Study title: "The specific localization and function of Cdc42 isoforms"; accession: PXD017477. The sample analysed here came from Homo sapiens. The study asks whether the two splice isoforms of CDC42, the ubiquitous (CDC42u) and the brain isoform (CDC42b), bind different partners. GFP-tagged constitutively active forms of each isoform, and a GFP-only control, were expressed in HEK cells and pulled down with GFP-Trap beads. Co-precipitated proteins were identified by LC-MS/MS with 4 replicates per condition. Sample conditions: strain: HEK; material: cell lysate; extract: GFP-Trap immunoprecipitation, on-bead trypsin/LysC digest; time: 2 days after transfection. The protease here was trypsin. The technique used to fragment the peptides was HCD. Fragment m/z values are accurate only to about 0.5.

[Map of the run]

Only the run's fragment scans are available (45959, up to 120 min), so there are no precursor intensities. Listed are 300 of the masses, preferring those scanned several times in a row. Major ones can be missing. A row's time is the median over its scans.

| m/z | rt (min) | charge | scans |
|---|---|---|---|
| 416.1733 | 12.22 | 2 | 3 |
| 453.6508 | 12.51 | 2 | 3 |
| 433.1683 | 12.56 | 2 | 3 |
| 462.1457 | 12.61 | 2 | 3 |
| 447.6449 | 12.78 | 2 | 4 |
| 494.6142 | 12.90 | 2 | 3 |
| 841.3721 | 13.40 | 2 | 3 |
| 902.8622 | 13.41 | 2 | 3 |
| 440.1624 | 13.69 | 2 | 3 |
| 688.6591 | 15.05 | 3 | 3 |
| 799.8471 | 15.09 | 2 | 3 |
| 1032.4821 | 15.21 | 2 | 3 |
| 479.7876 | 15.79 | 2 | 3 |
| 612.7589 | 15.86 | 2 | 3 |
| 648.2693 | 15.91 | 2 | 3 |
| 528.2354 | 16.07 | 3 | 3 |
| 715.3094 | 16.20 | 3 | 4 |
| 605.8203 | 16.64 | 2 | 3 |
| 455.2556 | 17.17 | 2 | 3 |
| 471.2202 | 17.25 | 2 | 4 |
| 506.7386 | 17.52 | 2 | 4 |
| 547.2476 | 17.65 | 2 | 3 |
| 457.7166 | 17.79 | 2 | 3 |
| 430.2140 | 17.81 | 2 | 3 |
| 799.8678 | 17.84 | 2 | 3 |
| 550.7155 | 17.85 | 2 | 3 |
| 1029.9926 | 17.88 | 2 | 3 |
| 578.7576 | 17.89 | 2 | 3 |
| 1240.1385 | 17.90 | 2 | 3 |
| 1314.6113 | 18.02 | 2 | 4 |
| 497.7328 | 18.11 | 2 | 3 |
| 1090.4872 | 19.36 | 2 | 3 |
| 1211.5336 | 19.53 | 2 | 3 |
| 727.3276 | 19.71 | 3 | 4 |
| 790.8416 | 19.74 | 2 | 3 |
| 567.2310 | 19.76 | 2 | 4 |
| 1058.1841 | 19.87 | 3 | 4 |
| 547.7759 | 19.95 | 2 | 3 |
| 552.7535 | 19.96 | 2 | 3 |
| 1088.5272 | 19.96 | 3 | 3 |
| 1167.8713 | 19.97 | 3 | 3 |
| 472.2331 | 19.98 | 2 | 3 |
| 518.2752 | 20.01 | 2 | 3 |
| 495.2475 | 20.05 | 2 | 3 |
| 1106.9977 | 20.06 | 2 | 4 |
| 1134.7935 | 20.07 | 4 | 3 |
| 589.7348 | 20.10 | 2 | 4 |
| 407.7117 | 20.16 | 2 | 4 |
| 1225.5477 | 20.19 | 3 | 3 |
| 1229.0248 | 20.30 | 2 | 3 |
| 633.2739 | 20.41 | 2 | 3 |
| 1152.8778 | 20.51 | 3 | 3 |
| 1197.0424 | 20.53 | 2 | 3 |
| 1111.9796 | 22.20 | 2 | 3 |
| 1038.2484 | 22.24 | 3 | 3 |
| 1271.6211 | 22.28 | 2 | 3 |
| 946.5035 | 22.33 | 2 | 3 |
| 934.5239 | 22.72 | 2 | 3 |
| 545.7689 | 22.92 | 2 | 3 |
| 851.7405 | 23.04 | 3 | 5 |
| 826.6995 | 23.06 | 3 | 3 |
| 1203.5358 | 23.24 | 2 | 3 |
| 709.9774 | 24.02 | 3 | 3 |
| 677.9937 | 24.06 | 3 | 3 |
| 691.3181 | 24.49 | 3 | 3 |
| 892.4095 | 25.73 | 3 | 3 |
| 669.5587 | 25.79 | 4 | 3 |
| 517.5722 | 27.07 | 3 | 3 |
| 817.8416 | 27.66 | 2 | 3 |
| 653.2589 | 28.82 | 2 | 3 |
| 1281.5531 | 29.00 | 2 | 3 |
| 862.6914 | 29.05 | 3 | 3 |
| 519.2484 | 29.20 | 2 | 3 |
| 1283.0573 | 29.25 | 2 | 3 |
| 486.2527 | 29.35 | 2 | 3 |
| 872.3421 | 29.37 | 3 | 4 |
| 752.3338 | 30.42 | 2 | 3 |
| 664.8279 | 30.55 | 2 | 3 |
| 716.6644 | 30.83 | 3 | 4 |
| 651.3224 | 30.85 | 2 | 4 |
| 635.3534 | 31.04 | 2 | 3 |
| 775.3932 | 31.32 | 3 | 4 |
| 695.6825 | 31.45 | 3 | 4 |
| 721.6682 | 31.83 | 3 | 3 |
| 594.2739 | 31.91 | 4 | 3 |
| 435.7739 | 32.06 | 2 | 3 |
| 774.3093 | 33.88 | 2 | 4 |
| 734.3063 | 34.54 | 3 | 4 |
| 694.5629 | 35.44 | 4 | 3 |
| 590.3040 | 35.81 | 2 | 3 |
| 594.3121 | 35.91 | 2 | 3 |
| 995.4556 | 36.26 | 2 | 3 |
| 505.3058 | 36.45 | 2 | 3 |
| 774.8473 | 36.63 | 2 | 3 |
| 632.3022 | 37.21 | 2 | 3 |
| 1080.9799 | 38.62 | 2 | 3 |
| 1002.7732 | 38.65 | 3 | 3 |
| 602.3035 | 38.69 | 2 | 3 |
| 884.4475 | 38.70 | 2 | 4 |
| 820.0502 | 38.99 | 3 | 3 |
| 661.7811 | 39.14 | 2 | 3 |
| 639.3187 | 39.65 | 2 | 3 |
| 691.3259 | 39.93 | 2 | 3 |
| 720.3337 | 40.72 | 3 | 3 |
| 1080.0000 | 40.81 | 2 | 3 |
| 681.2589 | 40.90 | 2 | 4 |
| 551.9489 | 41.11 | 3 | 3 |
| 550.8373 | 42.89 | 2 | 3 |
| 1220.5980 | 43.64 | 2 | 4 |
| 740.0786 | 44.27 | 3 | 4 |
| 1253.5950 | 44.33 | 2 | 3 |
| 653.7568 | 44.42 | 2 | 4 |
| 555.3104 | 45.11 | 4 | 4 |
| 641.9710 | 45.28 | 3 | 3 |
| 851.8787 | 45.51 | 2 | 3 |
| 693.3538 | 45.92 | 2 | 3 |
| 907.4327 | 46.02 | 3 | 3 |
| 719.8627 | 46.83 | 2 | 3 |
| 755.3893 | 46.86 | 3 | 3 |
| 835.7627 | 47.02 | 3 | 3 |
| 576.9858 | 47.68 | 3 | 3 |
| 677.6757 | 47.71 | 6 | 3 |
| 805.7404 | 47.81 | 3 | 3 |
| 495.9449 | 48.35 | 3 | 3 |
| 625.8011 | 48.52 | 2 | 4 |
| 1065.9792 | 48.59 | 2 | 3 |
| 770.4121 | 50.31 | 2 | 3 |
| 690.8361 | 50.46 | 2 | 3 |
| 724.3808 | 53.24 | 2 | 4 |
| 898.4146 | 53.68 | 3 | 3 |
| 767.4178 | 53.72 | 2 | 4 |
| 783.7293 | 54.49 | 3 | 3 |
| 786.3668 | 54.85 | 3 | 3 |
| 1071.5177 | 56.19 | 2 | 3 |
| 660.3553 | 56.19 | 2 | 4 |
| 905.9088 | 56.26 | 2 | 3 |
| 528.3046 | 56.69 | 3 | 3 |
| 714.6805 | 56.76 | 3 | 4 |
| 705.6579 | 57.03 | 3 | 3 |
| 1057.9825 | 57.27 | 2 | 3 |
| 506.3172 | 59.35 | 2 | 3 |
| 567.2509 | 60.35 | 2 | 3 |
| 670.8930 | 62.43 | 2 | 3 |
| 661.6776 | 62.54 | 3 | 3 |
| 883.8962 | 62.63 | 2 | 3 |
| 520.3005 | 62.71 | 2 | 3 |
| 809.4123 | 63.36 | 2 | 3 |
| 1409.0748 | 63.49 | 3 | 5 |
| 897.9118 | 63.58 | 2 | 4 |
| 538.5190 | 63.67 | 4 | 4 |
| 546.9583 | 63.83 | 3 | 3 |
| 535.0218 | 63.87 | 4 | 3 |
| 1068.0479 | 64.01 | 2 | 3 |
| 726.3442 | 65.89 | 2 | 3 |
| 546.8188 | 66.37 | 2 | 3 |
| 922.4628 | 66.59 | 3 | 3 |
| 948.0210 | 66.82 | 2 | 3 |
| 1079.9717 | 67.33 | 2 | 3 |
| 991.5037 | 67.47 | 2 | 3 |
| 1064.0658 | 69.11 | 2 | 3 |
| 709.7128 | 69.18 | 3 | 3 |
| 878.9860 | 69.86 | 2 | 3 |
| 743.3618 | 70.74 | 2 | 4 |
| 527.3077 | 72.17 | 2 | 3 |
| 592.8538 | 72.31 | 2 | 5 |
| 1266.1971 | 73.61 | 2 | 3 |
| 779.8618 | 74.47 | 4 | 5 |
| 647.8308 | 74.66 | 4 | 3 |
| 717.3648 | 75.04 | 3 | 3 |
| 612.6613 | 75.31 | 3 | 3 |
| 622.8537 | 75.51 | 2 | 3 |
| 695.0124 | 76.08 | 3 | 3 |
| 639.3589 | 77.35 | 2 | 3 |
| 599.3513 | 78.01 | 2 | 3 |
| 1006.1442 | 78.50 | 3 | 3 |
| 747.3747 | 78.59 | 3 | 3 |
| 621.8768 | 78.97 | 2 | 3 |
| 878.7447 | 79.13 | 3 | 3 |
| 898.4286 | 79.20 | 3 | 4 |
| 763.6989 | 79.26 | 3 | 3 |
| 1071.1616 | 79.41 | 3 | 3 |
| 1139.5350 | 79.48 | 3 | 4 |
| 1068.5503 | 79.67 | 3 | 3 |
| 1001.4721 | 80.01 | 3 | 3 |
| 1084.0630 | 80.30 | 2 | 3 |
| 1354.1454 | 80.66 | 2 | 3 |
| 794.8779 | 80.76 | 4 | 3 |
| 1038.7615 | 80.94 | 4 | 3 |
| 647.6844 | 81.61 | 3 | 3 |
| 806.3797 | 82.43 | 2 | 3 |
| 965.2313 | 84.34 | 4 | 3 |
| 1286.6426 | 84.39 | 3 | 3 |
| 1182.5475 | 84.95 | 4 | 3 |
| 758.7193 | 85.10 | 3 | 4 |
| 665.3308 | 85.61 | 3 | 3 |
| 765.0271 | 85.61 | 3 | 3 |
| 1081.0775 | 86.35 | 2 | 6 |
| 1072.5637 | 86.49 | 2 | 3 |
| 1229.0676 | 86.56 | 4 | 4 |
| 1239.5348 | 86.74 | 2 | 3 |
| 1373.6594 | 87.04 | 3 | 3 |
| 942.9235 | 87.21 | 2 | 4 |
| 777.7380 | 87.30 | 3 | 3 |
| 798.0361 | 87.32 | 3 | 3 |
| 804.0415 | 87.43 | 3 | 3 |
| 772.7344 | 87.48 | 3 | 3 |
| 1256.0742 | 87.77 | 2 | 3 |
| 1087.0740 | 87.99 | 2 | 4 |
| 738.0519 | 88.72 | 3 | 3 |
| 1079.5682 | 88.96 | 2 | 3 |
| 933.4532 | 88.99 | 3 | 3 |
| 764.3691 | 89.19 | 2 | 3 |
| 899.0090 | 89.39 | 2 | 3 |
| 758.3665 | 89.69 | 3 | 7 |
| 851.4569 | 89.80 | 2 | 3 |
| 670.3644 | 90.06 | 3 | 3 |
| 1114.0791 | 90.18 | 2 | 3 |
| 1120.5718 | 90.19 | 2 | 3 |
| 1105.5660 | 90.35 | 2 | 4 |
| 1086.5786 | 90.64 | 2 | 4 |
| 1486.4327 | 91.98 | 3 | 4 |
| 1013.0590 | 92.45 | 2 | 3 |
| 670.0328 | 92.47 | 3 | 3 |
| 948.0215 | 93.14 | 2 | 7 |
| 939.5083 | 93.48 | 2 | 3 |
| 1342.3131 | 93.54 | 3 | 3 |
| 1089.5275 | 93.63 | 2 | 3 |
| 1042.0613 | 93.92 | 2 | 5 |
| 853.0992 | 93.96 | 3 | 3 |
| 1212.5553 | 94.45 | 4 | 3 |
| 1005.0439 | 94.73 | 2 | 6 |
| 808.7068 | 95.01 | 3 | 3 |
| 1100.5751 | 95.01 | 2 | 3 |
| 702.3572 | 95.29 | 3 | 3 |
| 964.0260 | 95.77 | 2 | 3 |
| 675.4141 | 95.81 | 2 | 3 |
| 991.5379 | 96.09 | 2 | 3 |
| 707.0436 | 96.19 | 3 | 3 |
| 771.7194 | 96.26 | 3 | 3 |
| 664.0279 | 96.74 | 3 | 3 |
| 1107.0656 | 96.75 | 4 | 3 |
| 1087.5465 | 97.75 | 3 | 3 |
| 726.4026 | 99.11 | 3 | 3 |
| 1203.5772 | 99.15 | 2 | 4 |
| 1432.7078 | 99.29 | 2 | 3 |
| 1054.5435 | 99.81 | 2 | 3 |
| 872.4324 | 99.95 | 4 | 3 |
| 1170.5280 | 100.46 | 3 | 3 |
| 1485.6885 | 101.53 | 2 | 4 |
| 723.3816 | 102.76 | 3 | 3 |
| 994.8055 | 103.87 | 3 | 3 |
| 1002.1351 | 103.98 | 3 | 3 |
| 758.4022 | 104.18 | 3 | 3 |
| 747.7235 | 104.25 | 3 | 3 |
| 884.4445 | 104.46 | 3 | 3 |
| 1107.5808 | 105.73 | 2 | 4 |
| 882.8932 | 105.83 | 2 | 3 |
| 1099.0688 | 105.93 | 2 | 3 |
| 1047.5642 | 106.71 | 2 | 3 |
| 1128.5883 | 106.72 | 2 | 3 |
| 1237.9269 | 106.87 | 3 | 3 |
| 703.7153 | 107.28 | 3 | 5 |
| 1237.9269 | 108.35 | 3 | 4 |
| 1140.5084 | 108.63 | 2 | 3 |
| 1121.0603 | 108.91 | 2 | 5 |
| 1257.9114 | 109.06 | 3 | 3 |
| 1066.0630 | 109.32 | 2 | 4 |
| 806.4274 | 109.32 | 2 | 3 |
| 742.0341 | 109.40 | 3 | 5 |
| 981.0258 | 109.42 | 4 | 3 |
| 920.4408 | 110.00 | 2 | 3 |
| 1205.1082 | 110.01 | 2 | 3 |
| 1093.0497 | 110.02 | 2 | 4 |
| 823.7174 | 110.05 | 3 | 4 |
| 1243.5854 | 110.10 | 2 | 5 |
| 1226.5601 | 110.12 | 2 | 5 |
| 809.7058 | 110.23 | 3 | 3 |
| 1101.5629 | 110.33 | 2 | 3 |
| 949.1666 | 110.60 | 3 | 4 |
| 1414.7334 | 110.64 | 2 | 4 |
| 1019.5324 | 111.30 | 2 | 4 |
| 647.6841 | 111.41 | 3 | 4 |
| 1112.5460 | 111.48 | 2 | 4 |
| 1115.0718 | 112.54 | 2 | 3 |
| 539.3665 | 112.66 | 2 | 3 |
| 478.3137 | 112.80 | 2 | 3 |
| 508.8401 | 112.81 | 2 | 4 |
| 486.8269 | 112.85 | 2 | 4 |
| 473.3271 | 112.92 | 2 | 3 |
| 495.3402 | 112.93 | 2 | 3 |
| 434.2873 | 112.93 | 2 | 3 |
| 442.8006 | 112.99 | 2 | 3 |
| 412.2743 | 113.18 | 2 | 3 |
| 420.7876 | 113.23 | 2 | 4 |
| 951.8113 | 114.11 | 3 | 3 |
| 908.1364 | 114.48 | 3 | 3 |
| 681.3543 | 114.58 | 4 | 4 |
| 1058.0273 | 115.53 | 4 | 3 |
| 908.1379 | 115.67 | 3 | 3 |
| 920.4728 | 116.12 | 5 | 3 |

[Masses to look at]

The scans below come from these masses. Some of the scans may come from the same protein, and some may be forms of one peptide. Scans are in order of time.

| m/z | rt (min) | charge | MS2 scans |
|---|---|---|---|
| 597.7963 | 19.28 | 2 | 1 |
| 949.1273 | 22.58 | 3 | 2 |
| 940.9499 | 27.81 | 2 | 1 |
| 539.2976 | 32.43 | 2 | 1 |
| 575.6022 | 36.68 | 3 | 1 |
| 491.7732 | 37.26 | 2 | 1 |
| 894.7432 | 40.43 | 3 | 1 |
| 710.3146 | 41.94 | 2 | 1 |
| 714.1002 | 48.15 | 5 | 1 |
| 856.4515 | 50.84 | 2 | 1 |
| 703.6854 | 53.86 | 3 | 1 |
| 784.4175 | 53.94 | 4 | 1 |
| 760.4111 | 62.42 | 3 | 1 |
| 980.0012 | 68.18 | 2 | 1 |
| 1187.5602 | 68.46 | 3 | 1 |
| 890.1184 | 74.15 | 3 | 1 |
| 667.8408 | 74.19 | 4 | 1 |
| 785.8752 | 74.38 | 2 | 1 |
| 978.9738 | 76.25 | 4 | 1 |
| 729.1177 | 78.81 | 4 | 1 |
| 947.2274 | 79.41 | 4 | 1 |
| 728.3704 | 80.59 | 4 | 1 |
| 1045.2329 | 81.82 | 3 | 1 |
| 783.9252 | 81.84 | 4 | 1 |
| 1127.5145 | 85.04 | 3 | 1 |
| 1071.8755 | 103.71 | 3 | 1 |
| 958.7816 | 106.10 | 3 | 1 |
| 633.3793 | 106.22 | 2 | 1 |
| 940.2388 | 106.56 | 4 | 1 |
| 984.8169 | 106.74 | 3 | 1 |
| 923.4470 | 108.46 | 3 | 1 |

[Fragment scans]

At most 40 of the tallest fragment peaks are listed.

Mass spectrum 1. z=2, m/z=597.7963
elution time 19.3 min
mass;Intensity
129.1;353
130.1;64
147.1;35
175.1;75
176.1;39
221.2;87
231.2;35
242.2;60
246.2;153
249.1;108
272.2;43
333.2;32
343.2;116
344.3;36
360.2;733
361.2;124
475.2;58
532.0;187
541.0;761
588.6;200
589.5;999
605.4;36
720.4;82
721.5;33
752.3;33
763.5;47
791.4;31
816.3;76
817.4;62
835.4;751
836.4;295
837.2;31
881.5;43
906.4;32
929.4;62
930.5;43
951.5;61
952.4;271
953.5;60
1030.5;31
Proposed peptide: ETKTFGGGGGGAR
Confidence in the match: 98%
Close rivals: none
Peak labels:
175.1 y(1)
246.2 y(2)
360.2 y(4)
836.4 y(10)
231.2 b(2)
835.4 b(9)
475.2 b(11) 2+
343.2 y(4)-NH3
588.6 p-H2O 2+
361.2 y(4) 13C
837.2 y(10) 13C

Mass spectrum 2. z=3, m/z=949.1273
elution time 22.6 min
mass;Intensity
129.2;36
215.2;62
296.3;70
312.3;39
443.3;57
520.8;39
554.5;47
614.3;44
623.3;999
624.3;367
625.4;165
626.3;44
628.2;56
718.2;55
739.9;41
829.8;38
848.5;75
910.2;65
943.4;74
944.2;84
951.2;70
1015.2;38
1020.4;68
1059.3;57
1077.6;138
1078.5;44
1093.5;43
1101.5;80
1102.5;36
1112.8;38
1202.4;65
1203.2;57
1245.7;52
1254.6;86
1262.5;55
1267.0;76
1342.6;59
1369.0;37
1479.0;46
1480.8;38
Proposed peptide: LTVENSPKQEAGISEGQGTAGEEEEKK
Confidence in the match: 90%
Close rivals: none
Peak labels:
848.5 y(7)
1020.4 y(9)
1077.6 y(10)
1262.5 y(12)
739.9 y(14) 2+
1101.5 y(21) 2+
215.2 b(2)
443.3 b(4)
1254.6 b(12)
129.2 y(1)-H2O
943.4 p-H2O 3+
1078.5 y(10) 13C

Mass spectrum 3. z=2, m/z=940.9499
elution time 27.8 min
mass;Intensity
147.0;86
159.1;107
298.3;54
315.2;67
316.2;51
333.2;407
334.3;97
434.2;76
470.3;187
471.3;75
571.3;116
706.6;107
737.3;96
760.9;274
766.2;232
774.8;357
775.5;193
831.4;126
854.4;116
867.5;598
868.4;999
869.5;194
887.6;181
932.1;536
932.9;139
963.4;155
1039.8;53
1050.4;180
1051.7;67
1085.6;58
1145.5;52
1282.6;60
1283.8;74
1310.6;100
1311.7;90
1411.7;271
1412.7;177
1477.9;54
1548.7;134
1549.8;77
Proposed peptide: RTGFSTSPESPYTHWK
Confidence in the match: 99%
Close rivals: none
Peak labels:
147.0 y(1)
333.2 y(2)
470.3 y(3)
571.3 y(4)
831.4 y(6)
737.3 b(7)
963.4 b(9)
1050.4 b(10)
1310.6 b(12)
1411.7 b(13)
706.6 b(13) 2+
1548.7 b(14)
298.3 b(3)-NH3
434.2 a(4)
1282.6 a(12)
774.8 b(14) 2+ or y(13)-H2O 2+
854.4 y(15)-H2O 2+ or y(15)-NH3 2+
932.1 p-H2O 2+
159.1 imm(W)
471.3 y(3) 13C
1311.7 b(12) 13C
1412.7 b(13) 13C
1549.8 b(14) 13C

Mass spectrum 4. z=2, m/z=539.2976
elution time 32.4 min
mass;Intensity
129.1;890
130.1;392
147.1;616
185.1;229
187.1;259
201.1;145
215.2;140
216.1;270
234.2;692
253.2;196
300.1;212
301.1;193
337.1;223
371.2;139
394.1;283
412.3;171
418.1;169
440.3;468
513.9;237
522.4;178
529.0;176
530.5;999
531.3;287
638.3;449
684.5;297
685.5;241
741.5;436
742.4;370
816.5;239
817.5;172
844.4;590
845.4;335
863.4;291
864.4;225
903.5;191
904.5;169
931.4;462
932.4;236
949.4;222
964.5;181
Proposed peptide: LRGLPFGCSK
Confidence in the match: 90%
Close rivals: none
Peak labels:
147.1 y(1)
234.2 y(2)
337.1 y(3)
394.1 y(4)
638.3 y(6)
964.5 y(9)
440.3 b(4)
684.5 b(6)
741.5 b(7)
371.2 b(7) 2+
844.4 b(8)
931.4 b(9)
129.1 y(1)-H2O
216.1 y(2)-H2O
253.2 b(2)-NH3
412.3 a(4)
903.5 a(9)
530.5 p-H2O 2+
845.4 b(8) 13C
932.4 b(9) 13C

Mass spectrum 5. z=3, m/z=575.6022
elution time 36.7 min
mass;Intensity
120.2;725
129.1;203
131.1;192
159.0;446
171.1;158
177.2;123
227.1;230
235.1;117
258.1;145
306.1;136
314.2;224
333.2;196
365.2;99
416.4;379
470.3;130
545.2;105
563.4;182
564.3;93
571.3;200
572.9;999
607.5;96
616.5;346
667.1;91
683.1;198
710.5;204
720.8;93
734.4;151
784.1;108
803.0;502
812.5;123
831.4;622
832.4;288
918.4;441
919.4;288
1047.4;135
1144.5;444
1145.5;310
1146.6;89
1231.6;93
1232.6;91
Relative to scan 3, the neutral mass is about 156.10 Da lighter. The peaks in common include that scan's y(2), y(3), y(4) and y(6).
Proposed peptide: TGFSTSPESPYTHWK
Confidence in the match: 99%
Close rivals: none
Peak labels:
333.2 y(2)
470.3 y(3)
571.3 y(4)
734.4 y(5)
831.4 y(6)
416.4 y(6) 2+
918.4 y(7)
1047.4 y(8)
1144.5 y(9)
572.9 y(9) 2+
1231.6 y(10)
616.5 y(10) 2+
667.1 y(11) 2+
710.5 y(12) 2+
784.1 y(13) 2+
812.5 y(14) 2+
306.1 b(3)
129.1 y(1)-H2O
607.5 y(10)-H2O 2+
131.1 a(2)
365.2 a(4)
120.2 imm(F)
832.4 y(6) 13C
919.4 y(7) 13C
1145.5 y(9) 13C
1232.6 y(10) 13C

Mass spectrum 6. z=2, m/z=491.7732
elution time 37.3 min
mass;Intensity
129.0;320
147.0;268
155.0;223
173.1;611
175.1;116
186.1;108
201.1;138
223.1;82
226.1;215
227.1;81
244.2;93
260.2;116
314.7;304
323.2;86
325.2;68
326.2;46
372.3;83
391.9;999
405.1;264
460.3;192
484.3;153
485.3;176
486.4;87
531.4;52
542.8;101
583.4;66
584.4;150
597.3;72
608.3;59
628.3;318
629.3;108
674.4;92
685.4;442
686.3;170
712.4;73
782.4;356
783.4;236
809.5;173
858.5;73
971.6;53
Proposed peptide: SLPGPAPCLK
Confidence in the match: 90%
Close rivals: none
Peak labels:
147.0 y(1)
260.2 y(2)
460.3 y(4)
531.4 y(5)
628.3 y(6)
314.7 y(6) 2+
685.4 y(7)
782.4 y(8)
391.9 y(8) 2+
201.1 b(2)
129.0 y(1)-H2O
173.1 a(2)
629.3 y(6) 13C
686.3 y(7) 13C

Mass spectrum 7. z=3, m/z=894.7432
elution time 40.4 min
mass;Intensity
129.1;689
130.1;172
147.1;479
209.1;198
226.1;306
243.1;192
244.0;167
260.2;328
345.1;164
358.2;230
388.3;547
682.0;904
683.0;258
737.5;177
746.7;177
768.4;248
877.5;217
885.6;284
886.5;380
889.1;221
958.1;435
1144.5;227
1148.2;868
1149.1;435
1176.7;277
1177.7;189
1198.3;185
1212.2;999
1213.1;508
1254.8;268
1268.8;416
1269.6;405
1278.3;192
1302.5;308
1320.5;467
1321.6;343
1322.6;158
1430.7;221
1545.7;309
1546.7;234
Proposed peptide: [+42.0106]-AMAEGERTECAEPPRDEPPADGALK
Confidence in the match: 90%
Close rivals: none
Peak labels:
147.1 y(1)
260.2 y(2)
388.3 y(4)
768.4 y(8)
682.0 y(13) 2+
1320.5 b(12)
958.1 b(17) 2+
1148.2 b(21) 2+
1176.7 b(22) 2+
1212.2 b(23) 2+
1268.8 b(24) 2+
129.1 y(1)-H2O
737.5 y(14)-H2O 2+
1302.5 b(12)-H2O
746.7 y(14) 2+ or y(21) 3+
1321.6 b(12) 13C

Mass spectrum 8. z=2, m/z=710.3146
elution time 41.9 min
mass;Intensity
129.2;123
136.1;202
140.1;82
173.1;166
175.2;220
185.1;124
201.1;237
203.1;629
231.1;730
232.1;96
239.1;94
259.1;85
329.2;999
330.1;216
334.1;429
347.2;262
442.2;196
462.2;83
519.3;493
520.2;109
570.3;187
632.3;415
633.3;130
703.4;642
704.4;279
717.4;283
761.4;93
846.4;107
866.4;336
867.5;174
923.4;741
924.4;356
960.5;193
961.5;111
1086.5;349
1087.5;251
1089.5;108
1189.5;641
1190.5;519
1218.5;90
Proposed peptide: TECYGYALGDATR
Confidence in the match: 90%
Close rivals: none
Peak labels:
175.2 y(1)
347.2 y(3)
462.2 y(4)
519.3 y(5)
632.3 y(6)
703.4 y(7)
866.4 y(8)
923.4 y(9)
1086.5 y(10)
1189.5 y(11)
231.1 b(2)
334.1 b(3)
259.1 y(2)-NH3
329.2 y(3)-H2O
203.1 a(2)
136.1 imm(Y)
520.2 y(5) 13C
633.3 y(6) 13C
704.4 y(7) 13C
867.5 y(8) 13C
924.4 y(9) 13C
1087.5 y(10) 13C
1190.5 y(11) 13C

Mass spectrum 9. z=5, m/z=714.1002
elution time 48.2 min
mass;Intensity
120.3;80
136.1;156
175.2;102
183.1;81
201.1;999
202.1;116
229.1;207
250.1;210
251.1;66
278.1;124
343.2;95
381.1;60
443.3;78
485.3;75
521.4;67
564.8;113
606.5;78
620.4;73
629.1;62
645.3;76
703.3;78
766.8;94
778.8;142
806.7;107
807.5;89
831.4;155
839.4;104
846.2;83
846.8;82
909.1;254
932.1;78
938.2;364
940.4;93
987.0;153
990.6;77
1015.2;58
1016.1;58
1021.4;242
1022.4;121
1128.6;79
Proposed peptide: DLNYCFSGMSDHRYGDGGSTFQSTTGHCVHMR
Confidence in the match: 90%
Close rivals: none
Peak labels:
175.2 y(1)
443.3 y(3)
645.3 y(5)
839.4 y(7)
940.4 y(8)
521.4 y(9) 2+
1128.6 y(10)
564.8 y(10) 2+
778.8 y(21) 3+
846.2 y(23) 3+
909.1 y(25) 3+
938.2 y(26) 3+
987.0 y(27) 3+
229.1 b(2)
343.2 b(3)
201.1 a(2)
1021.4 y(28) 3+ or y(19) 2+
120.3 imm(F)
136.1 imm(Y)

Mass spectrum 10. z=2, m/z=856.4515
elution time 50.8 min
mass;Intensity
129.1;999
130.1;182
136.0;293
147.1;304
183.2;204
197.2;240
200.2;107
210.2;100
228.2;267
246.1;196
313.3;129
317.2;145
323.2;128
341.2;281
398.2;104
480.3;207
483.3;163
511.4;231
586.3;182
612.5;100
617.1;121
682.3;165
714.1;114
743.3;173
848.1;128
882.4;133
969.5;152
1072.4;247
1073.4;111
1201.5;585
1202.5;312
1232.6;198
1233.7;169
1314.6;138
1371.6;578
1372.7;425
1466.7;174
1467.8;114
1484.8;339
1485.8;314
Proposed peptide: KVIGIECSSISDYAVK
Confidence in the match: 90%
Close rivals: none
Peak labels:
147.1 y(1)
246.1 y(2)
317.2 y(3)
480.3 y(4)
682.3 y(6)
882.4 y(8)
969.5 y(9)
1072.4 y(10)
1201.5 y(11)
1314.6 y(12)
1371.6 y(13)
1484.8 y(14)
228.2 b(2)
341.2 b(3)
398.2 b(4)
511.4 b(5)
1232.6 b(12)
617.1 b(12) 2+
1466.7 b(14)
129.1 y(1)-H2O
210.2 b(2)-H2O
323.2 b(3)-H2O
200.2 a(2)
313.3 a(3)
483.3 a(5)
612.5 a(6)
743.3 b(7) or y(14) 2+
136.0 imm(Y)
1073.4 y(10) 13C
1202.5 y(11) 13C
1233.7 b(12) 13C
1372.7 y(13) 13C
1467.8 b(14) 13C
1485.8 y(14) 13C

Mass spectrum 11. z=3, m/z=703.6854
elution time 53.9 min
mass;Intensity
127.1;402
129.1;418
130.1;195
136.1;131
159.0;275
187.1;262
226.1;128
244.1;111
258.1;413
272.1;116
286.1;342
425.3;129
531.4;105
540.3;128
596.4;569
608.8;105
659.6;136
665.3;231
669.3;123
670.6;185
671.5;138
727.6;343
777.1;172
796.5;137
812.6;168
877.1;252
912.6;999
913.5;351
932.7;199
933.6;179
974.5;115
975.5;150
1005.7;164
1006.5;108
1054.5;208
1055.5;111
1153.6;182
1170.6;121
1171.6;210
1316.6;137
Proposed peptide: VWAEAVHYVSGLKEDYSR
Confidence in the match: 99%
Close rivals: none
Peak labels:
425.3 y(3)
540.3 y(4)
669.3 y(5)
1054.5 y(9)
1153.6 y(10)
1316.6 y(11)
727.6 y(12) 2+
777.1 y(13) 2+
812.6 y(14) 2+
877.1 y(15) 2+
912.6 y(16) 2+
608.8 y(16) 3+
1005.7 y(17) 2+
286.1 b(2)
258.1 a(2)
244.1 y(2)-H2O or b(4) 2+
136.1 imm(Y)
159.0 imm(W)

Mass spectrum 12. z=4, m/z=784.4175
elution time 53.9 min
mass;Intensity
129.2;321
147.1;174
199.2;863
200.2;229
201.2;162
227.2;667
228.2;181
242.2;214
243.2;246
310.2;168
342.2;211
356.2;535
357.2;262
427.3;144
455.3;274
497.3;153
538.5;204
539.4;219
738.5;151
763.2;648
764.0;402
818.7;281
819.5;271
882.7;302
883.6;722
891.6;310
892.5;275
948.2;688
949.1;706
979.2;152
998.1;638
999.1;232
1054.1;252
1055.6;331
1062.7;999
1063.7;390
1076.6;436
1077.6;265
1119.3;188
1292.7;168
Proposed peptide: QR[Deamidated]HELLLGAGSGPGAGQQQATPGALLQAGPPR
Confidence in the match: 20%
Close rivals: Q[Deamidated]RHELLLGAGSGPGAGQQQATPGALLQAGPPR 5%
Peak labels for the first candidate:
497.3 y(5)
738.5 y(7)
1292.7 y(28) 2+
891.6 b(7)
1076.6 y(11) or b(10)

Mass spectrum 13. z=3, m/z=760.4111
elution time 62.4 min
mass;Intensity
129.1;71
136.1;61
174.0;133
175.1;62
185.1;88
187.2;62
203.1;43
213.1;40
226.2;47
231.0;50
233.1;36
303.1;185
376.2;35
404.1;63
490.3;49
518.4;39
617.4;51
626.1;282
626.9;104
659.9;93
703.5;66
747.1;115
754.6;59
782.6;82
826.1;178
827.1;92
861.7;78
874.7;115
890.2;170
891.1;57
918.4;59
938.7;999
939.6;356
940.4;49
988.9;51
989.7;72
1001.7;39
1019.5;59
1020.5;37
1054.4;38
Proposed peptide: [Acetyl]-METPGASASSLLLPAASRPPRK
Confidence in the match: 95%
Close rivals: none
Peak labels:
490.3 y(9) 2+
703.5 y(13) 2+
747.1 y(14) 2+
782.6 y(15) 2+
826.1 y(16) 2+
861.7 y(17) 2+
890.2 y(18) 2+
938.7 y(19) 2+
626.1 y(19) 3+
174.0 b(1)
303.1 b(2)
404.1 b(3)
129.1 y(1)-H2O
376.2 a(3)
659.9 y(12) 2+ or y(20) 3+

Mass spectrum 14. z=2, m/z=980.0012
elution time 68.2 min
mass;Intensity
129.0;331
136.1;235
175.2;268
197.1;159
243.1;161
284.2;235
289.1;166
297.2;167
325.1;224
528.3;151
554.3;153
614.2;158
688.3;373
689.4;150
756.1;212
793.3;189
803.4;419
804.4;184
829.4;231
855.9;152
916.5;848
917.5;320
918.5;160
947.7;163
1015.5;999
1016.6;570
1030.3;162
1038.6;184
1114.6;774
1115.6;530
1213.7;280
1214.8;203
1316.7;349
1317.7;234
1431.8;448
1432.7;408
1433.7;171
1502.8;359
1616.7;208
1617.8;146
Proposed peptide: LTQNADCVVVLDNTALNR
Confidence in the match: 90%
Close rivals: none
Peak labels:
175.2 y(1)
289.1 y(2)
688.3 y(6)
803.4 y(7)
916.5 y(8)
1015.5 y(9)
1114.6 y(10)
1213.7 y(11)
1316.7 y(12)
1431.8 y(13)
1502.8 y(14)
1616.7 y(15)
528.3 b(5)
197.1 b(2)-H2O
325.1 b(3)-H2O
689.4 y(6) 13C
804.4 y(7) 13C
917.5 y(8) 13C
1016.6 y(9) 13C
1115.6 y(10) 13C
1214.8 y(11) 13C
1317.7 y(12) 13C
1432.7 y(13) 13C
1617.8 y(15) 13C

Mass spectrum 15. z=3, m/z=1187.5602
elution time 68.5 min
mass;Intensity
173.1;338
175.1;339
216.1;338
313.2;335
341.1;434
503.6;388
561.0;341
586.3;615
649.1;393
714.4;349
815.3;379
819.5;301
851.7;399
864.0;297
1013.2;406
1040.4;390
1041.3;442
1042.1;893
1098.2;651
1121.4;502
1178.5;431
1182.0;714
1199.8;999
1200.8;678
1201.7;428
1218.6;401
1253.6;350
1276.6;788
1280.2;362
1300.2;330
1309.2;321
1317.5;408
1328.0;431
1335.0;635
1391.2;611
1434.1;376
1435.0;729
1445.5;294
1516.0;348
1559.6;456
Proposed peptide: ISENSYSLDDLEIGPGQLSSSTFDSEKNESRR
Confidence in the match: 90%
Close rivals: none
Peak labels:
175.1 y(1)
561.0 y(9) 2+
815.3 y(14) 2+
1013.2 y(18) 2+
1041.3 y(19) 2+
1098.2 y(20) 2+
1276.6 y(23) 2+
851.7 y(23) 3+
1391.2 y(25) 2+
1434.1 y(26) 2+
1516.0 y(27) 2+
1559.6 y(28) 2+
313.2 y(2)-H2O
173.1 a(2)

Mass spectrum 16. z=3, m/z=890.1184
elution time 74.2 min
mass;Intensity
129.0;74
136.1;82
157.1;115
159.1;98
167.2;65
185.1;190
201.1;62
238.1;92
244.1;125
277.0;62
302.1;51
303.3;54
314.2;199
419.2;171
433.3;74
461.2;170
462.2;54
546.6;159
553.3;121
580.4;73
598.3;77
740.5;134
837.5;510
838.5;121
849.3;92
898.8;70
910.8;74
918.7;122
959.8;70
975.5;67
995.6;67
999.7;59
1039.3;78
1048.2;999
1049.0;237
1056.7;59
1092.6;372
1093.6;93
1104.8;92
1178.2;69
Proposed peptide: ALEFIPSDQQNEMVRELDGHVLK
Confidence in the match: 90%
Close rivals: none
Peak labels:
553.3 y(5)
277.0 y(5) 2+
898.8 y(15) 2+
999.7 y(17) 2+
1048.2 y(18) 2+
1104.8 y(19) 2+
1178.2 y(20) 2+
185.1 b(2)
314.2 b(3)
461.2 b(4)
129.0 y(1)-H2O
167.2 b(2)-H2O
740.5 b(7)-H2O
157.1 a(2)
462.2 b(4) 13C

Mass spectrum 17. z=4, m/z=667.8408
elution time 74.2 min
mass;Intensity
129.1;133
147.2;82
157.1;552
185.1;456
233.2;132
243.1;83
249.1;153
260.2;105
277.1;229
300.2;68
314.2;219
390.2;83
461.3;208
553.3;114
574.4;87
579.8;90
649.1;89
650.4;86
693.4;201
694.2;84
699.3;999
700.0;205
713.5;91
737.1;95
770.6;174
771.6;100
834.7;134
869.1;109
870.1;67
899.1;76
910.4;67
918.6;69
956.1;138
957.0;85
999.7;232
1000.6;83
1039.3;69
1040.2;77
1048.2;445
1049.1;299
The same neutral mass as scan 16, at another charge and at about the same time. Shared peaks include that scan's b(2), b(3), b(4), y(5), y(5) 2+, y(17) 2+ and y(18) 2+.
Proposed peptide: ALEFIPSDQQNEMVRELDGHVLK
Confidence in the match: 99%
Close rivals: none
Peak labels:
147.2 y(1)
260.2 y(2)
553.3 y(5)
277.1 y(5) 2+
910.4 y(8)
649.1 y(11) 2+
713.5 y(12) 2+
770.6 y(13) 2+
834.7 y(14) 2+
956.1 y(16) 2+
999.7 y(17) 2+
1048.2 y(18) 2+
699.3 y(18) 3+
185.1 b(2)
314.2 b(3)
461.3 b(4)
574.4 b(5)
129.1 y(1)-H2O
243.1 y(2)-NH3
650.4 y(6)-H2O
157.1 a(2)

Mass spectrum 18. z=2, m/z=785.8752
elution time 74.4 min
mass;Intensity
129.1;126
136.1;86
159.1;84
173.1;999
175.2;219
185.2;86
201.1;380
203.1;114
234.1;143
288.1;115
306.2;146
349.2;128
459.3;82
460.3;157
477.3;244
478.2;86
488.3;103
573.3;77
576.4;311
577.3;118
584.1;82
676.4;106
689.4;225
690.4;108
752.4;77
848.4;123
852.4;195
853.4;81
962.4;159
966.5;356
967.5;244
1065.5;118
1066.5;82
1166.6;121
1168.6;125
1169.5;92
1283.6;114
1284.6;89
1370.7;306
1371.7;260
Proposed peptide: SLSDCVNYIVQDSK
Confidence in the match: 90%
Close rivals: none
Peak labels:
234.1 y(2)
349.2 y(3)
477.3 y(4)
576.4 y(5)
689.4 y(6)
852.4 y(7)
966.5 y(8)
1065.5 y(9)
1168.6 y(10)
1283.6 y(11)
1370.7 y(12)
201.1 b(2)
288.1 b(3)
129.1 y(1)-H2O
459.3 y(4)-H2O
173.1 a(2)
136.1 imm(Y)
478.2 y(4) 13C
577.3 y(5) 13C
690.4 y(6) 13C
853.4 y(7) 13C
967.5 y(8) 13C
1066.5 y(9) 13C
1169.5 y(10) 13C
1284.6 y(11) 13C
1371.7 y(12) 13C

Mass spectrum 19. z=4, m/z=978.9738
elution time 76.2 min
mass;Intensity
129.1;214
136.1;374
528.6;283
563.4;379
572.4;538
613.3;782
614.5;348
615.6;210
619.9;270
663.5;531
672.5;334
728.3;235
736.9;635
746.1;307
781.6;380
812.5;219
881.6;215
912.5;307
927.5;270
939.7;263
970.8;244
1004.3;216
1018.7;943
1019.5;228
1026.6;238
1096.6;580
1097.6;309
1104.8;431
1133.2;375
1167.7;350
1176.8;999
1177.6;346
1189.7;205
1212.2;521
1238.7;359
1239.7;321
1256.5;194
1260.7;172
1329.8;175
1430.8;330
Proposed peptide: [Gln->pyro-Glu]-QIIANHHMQSISFASGGDPDTAEYVAYVAKDPVNQR
Confidence in the match: 99%
Close rivals: none
Peak labels:
613.3 y(5)
728.3 y(6)
927.5 y(8)
1026.6 y(9)
1189.7 y(10)
1260.7 y(11)
912.5 y(16) 2+
1018.7 y(18) 2+
1104.8 y(20) 2+
736.9 y(20) 3+
1133.2 y(21) 2+
1176.8 y(22) 2+
1212.2 y(23) 2+
528.6 b(9) 2+
572.4 b(10) 2+
1256.5 b(11)
672.5 b(12) 2+
746.1 b(13) 2+
781.6 b(14) 2+
939.7 b(18) 2+
1238.7 b(11)-H2O
619.9 b(11)-H2O 2+
136.1 imm(Y)
614.5 y(5) 13C
1239.7 b(11)-H2O 13C

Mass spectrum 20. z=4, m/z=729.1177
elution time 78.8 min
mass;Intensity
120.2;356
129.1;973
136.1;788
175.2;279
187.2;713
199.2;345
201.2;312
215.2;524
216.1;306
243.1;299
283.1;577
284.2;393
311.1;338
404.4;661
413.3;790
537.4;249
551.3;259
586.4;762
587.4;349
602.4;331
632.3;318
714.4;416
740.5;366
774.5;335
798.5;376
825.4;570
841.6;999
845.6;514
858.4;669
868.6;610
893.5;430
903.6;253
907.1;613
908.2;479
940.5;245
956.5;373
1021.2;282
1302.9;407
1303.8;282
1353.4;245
Proposed peptide: YFAHIIKEVMSDLEESKYQNAELR
Confidence in the match: 99%
Close rivals: none
Peak labels:
175.2 y(1)
602.4 y(5)
893.5 y(7)
740.5 y(12) 2+
841.6 y(14) 2+
907.1 y(15) 2+
956.5 y(16) 2+
1021.2 y(17) 2+
868.6 y(22) 3+
311.1 b(2)
632.3 b(5)
551.3 b(9) 2+
774.5 b(13) 2+
903.6 b(15) 2+
283.1 a(2)
120.2 imm(F)
136.1 imm(Y)

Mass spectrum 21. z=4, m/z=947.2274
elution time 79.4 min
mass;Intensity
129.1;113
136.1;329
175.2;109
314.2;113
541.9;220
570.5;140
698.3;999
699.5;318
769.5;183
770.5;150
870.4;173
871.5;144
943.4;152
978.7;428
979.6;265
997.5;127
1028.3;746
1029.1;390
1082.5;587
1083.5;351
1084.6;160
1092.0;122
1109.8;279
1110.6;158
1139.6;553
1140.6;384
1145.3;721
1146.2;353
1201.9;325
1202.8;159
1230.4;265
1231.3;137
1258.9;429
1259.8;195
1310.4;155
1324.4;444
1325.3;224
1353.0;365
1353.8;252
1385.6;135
Proposed peptide: RATLPQAAMGVATVERDGMVYALGGMGPDTAPQAQVR
Confidence in the match: 90%
Close rivals: none
Peak labels:
175.2 y(1)
698.3 y(6)
769.5 y(7)
870.4 y(8)
1082.5 y(10)
541.9 y(10) 2+
1139.6 y(11)
570.5 y(11) 2+
1310.4 y(25) 2+
997.5 b(10)
978.7 b(19) 2+
1028.3 b(20) 2+
1109.8 b(21) 2+
1201.9 b(23) 2+
1230.4 b(24) 2+
1258.9 b(25) 2+
1324.4 b(26) 2+
1353.0 b(27) 2+
129.1 a(1)
1145.3 b(22) 2+ or y(22) 2+
136.1 imm(Y)
699.5 y(6) 13C
1083.5 y(10) 13C
1140.6 y(11) 13C

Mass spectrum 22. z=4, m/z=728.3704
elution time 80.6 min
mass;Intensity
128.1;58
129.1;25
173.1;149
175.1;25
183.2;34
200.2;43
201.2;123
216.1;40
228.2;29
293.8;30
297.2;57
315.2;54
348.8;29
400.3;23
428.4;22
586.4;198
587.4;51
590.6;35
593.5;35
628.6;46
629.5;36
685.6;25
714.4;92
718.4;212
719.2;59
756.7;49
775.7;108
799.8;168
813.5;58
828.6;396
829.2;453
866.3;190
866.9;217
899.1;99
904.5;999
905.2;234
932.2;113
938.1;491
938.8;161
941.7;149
Proposed peptide: unidentified

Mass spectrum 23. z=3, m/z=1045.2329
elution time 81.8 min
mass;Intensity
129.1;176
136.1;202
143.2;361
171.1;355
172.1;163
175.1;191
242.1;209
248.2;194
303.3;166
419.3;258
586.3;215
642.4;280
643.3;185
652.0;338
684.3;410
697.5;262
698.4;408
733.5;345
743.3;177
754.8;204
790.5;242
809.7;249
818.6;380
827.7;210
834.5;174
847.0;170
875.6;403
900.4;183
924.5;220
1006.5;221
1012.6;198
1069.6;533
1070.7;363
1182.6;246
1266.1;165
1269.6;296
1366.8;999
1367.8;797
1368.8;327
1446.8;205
Proposed peptide: AVAPTMSLHGSHLYTSLPSLGLEQPLALTK selected as M+1
Confidence in the match: 90%
Close rivals: none
Peak labels:
248.2 y(2)
642.4 y(6)
1012.6 y(9)
1069.6 y(10)
1182.6 y(11)
1366.8 y(13)
834.5 y(16) 2+
1446.8 y(27) 2+
171.1 b(2)
242.1 b(3)
652.0 b(13) 2+
733.5 b(14) 2+
827.7 b(16) 2+
129.1 y(1)-H2O
818.6 b(16)-H2O 2+
143.2 a(2)
743.3 a(8)
136.1 imm(Y)
1070.7 y(10) 13C
1367.8 y(13) 13C

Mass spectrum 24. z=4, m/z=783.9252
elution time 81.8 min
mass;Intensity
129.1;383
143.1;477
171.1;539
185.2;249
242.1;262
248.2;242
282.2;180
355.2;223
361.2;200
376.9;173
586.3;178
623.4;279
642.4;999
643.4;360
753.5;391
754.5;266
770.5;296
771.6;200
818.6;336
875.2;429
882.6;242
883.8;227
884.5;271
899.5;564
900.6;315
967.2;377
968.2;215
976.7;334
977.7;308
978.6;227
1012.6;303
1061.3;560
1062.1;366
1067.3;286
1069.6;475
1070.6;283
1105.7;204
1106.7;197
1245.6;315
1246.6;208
Proposed peptide: AVAPTMSLHGSHLYTSLPSLGLEQPLALTK
Confidence in the match: 90%
Close rivals: none
Peak labels:
248.2 y(2)
361.2 y(3)
642.4 y(6)
770.5 y(7)
899.5 y(8)
1012.6 y(9)
1069.6 y(10)
171.1 b(2)
242.1 b(3)
1061.3 b(21) 2+
129.1 y(1)-H2O
818.6 b(16)-H2O 2+
875.2 b(17)-H2O 2+
967.2 b(19)-H2O 2+
143.1 a(2)
753.5 y(7)-NH3 or b(8)-H2O
643.4 y(6) 13C
900.6 y(8) 13C
1070.6 y(10) 13C

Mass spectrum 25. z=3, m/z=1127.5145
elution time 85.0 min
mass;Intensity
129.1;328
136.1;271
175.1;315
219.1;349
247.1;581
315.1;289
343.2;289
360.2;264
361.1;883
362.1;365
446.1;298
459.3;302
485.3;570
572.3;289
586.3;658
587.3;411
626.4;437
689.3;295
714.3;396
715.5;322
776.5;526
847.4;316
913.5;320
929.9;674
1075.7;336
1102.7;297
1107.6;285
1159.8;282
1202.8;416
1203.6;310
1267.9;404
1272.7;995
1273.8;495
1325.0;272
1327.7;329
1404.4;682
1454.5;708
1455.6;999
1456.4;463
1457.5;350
Proposed peptide: DMNLTGCLESGGSEEPGGIGVGEKDWTSDVNVK
Confidence in the match: 90%
Close rivals: none
Peak labels:
360.2 y(3)
459.3 y(4)
689.3 y(12) 2+
929.9 y(18) 2+
1202.8 y(24) 2+
1454.5 y(29) 2+
247.1 b(2)
361.1 b(3)
1159.8 b(24) 2+
1404.4 b(28) 2+
129.1 y(1)-H2O
219.1 a(2)
446.1 a(4)
343.2 b(3)-H2O or y(3)-NH3

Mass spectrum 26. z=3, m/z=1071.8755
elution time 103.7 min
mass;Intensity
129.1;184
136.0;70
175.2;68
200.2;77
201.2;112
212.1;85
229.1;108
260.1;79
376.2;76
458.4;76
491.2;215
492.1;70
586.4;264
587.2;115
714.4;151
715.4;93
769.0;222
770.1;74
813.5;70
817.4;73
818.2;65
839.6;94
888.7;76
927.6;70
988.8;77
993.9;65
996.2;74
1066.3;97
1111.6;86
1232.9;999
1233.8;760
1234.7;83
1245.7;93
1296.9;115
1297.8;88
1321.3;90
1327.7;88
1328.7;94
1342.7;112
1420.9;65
Proposed peptide: DLFDMKPFEDALRVPPPPQSVSMAEQLR
Confidence in the match: 90%
Close rivals: none
Peak labels:
175.2 y(1)
1245.7 y(11)
1342.7 y(12)
769.0 y(14) 2+
988.8 y(18) 2+
1232.9 y(22) 2+
1296.9 y(23) 2+
996.2 y(26) 3+
229.1 b(2)
376.2 b(3)
491.2 b(4)
839.6 b(14) 2+
817.4 y(7)-NH3
201.2 a(2)
1066.3 p-H2O 3+
492.1 b(4) 13C

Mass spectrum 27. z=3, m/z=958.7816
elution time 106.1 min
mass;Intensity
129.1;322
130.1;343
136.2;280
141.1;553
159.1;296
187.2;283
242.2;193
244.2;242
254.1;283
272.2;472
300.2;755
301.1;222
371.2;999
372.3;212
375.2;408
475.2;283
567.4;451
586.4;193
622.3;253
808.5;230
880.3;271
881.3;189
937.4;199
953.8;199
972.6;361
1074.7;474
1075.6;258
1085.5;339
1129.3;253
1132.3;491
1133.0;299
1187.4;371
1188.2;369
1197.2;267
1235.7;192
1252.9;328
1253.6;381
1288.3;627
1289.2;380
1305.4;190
Proposed peptide: LWALQDGFANLECVNDNYWFGRDK
Confidence in the match: 90%
Close rivals: none
Peak labels:
475.2 y(4)
622.3 y(5)
808.5 y(6)
1085.5 y(8)
880.3 y(14) 2+
937.4 y(15) 2+
972.6 y(16) 2+
1074.7 y(18) 2+
1132.3 y(19) 2+
1252.9 y(21) 2+
1288.3 y(22) 2+
300.2 b(2)
371.2 b(3)
129.1 y(1)-H2O
244.2 y(2)-H2O
272.2 a(2)
136.2 imm(Y)
159.1 imm(W)
372.3 b(3) 13C

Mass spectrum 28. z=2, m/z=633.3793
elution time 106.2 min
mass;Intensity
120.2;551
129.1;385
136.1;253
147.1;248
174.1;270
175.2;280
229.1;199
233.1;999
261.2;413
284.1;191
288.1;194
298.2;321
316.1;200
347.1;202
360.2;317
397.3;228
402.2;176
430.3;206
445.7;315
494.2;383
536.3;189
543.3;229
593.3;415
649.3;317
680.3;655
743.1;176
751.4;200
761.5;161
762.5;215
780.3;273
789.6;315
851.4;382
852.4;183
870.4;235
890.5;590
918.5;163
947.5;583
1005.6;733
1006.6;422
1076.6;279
Proposed peptide: LFSEFVLALVK
Confidence in the match: 99%
Close rivals: none
Peak labels:
147.1 y(1)
430.3 y(4)
543.3 y(5)
789.6 y(7)
918.5 y(8)
1005.6 y(9)
261.2 b(2)
129.1 y(1)-H2O
233.1 a(2)
120.2 imm(F)
1006.6 y(9) 13C

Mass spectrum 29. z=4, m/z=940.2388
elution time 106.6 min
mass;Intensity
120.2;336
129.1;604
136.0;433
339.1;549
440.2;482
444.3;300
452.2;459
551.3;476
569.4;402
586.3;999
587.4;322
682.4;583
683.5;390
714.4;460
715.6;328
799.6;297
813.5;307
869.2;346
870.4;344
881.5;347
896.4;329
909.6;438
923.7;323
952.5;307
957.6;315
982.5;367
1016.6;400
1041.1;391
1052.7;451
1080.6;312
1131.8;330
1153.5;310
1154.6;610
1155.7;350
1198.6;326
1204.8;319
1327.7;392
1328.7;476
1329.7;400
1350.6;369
Proposed peptide: IKVLDINDNEPVFTQDVFVGSVEELSAAHTLVMK
Confidence in the match: 90%
Close rivals: none
Peak labels:
799.6 y(7)
870.4 y(8)
957.6 y(9)
1328.7 y(12)
714.4 y(13) 2+
909.6 y(17) 2+
1016.6 y(19) 2+
1080.6 y(20) 2+
1204.8 y(22) 2+
569.4 b(5)
682.4 b(6)
1154.6 b(10)
1350.6 b(12)
129.1 y(1)-H2O
551.3 b(5)-H2O
120.2 imm(F)
1155.7 b(10) 13C
1329.7 y(12) 13C

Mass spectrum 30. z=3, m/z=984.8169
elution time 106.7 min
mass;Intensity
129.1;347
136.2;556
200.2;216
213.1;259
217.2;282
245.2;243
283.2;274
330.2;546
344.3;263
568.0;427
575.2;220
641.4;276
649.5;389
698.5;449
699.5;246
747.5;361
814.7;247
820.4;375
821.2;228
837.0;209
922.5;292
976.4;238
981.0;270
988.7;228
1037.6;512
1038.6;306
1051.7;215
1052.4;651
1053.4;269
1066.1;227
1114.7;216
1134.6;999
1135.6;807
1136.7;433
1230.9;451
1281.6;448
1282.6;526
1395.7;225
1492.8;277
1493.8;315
Proposed peptide: FRPNTGCFEPFVLYFPDYSIGNLQK
Confidence in the match: 90%
Close rivals: none
Peak labels:
922.5 y(8)
1037.6 y(9)
1134.6 y(10)
568.0 y(10) 2+
1281.6 y(11)
641.4 y(11) 2+
1052.4 b(9)
575.2 b(10) 2+
1395.7 b(12)
698.5 b(12) 2+
129.1 y(1)-H2O
136.2 imm(Y)
1038.6 y(9) 13C
1053.4 b(9) 13C
1135.6 y(10) 13C

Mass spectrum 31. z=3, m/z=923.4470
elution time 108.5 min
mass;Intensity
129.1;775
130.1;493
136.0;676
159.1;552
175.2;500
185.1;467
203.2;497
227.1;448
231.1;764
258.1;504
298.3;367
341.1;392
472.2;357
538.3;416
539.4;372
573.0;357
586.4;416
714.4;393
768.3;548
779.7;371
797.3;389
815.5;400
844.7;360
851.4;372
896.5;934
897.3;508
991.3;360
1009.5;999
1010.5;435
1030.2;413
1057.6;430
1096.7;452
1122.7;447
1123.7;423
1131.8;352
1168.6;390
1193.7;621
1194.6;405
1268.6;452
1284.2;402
Proposed peptide: not identified

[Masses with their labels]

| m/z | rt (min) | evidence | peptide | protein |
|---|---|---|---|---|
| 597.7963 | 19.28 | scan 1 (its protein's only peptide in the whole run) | ETKTFGGGGGGAR | TDRD3 (rests on one peptide) |
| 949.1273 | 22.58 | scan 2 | LTVENSPKQEAGISEGQGTAGEEEEKK | DENR |
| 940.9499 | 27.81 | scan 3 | RTGFSTSPESPYTHWK | PRMT1 |
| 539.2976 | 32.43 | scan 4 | LRGLPFGCSK | HNRNPH1 (or a close relative) |
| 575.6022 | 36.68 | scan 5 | TGFSTSPESPYTHWK | PRMT1 |
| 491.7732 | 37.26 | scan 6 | SLPGPAPCLK | AMPD2 |
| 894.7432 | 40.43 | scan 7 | [+42.0106]-AMAEGERTECAEPPRDEPPADGALK | PPP5C |
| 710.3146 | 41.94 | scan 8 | TECYGYALGDATR | PPP5C |
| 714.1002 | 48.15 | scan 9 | DLNYCFSGMSDHRYGDGGSTFQSTTGHCVHMR | HNRNPH1 |
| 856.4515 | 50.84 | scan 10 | KVIGIECSSISDYAVK | PRMT1 |
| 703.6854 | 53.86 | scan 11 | VWAEAVHYVSGLKEDYSR | CHUK |
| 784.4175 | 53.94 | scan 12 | QR[Deamidated]HELLLGAGSGPGAGQQQATPGALLQAGPPR (only a guess) | SNRNP40, if the peptide is right |
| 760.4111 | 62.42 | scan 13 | [Acetyl]-METPGASASSLLLPAASRPPRK | ESS2 |
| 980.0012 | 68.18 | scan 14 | LTQNADCVVVLDNTALNR | TUBG1 (or a close relative) |
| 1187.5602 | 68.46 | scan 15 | ISENSYSLDDLEIGPGQLSSSTFDSEKNESRR | LIMA1 |
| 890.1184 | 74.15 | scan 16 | ALEFIPSDQQNEMVRELDGHVLK | PUM1 |
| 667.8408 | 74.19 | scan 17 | ALEFIPSDQQNEMVRELDGHVLK | PUM1 |
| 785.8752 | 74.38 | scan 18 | SLSDCVNYIVQDSK | CHUK |
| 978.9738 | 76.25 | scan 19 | [Gln->pyro-Glu]-QIIANHHMQSISFASGGDPDTAEYVAYVAKDPVNQR | SHC1 |
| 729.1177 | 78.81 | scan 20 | YFAHIIKEVMSDLEESKYQNAELR | AMPD2 |
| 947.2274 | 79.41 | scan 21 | RATLPQAAMGVATVERDGMVYALGGMGPDTAPQAQVR | KLHDC8B |
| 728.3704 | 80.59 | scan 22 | unknown | - |
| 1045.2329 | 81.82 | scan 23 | AVAPTMSLHGSHLYTSLPSLGLEQPLALTK selected as M+1 | VGLL4 |
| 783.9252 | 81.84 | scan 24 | AVAPTMSLHGSHLYTSLPSLGLEQPLALTK | VGLL4 |
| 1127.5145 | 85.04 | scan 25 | DMNLTGCLESGGSEEPGGIGVGEKDWTSDVNVK | TNKS1BP1 |
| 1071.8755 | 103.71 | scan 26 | DLFDMKPFEDALRVPPPPQSVSMAEQLR | SHC1 |
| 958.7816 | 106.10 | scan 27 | LWALQDGFANLECVNDNYWFGRDK | CHEK2 |
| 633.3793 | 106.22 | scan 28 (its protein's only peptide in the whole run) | LFSEFVLALVK | RWDD3 (rests on one peptide) |
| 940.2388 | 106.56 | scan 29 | IKVLDINDNEPVFTQDVFVGSVEELSAAHTLVMK | DSG2 |
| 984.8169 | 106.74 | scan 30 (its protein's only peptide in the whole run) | FRPNTGCFEPFVLYFPDYSIGNLQK | ORC5 (rests on one peptide) |
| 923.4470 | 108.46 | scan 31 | unknown | - |

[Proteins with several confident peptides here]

- Scans 3, 5 and 10: 3 peptides of Protein arginine N-methyltransferase 1 (PRMT1, Q99873). These scans cover residues 113-128 and 298-313 of its 371 residues.
- Scans 4 and 9: 2 peptides of Heterogeneous nuclear ribonucleoprotein H (HNRNPH1, P31943). These scans cover residues 115-124 and 263-294 of its 449 residues. 1 of the peptides could also come from a close relative.
- Scans 6 and 20: 2 peptides of AMP deaminase 2 (AMPD2, Q01433). These scans cover residues 46-55 and 463-486 of its 825 residues.
- Scans 7 and 8: 2 peptides of Serine/threonine-protein phosphatase 5 (PPP5C, P53041). These scans cover residues 2-26 and 75-87 of its 499 residues.
- Scans 11 and 18: 2 peptides of Inhibitor of nuclear factor kappa-B kinase subunit alpha (CHUK, O15111). These scans cover residues 402-415 and 426-443 of its 745 residues.
- Scans 19 and 26: 2 peptides of SHC-transforming protein 1 (SHC1, P29353). These scans cover residues 250-285 and 457-484 of its 583 residues.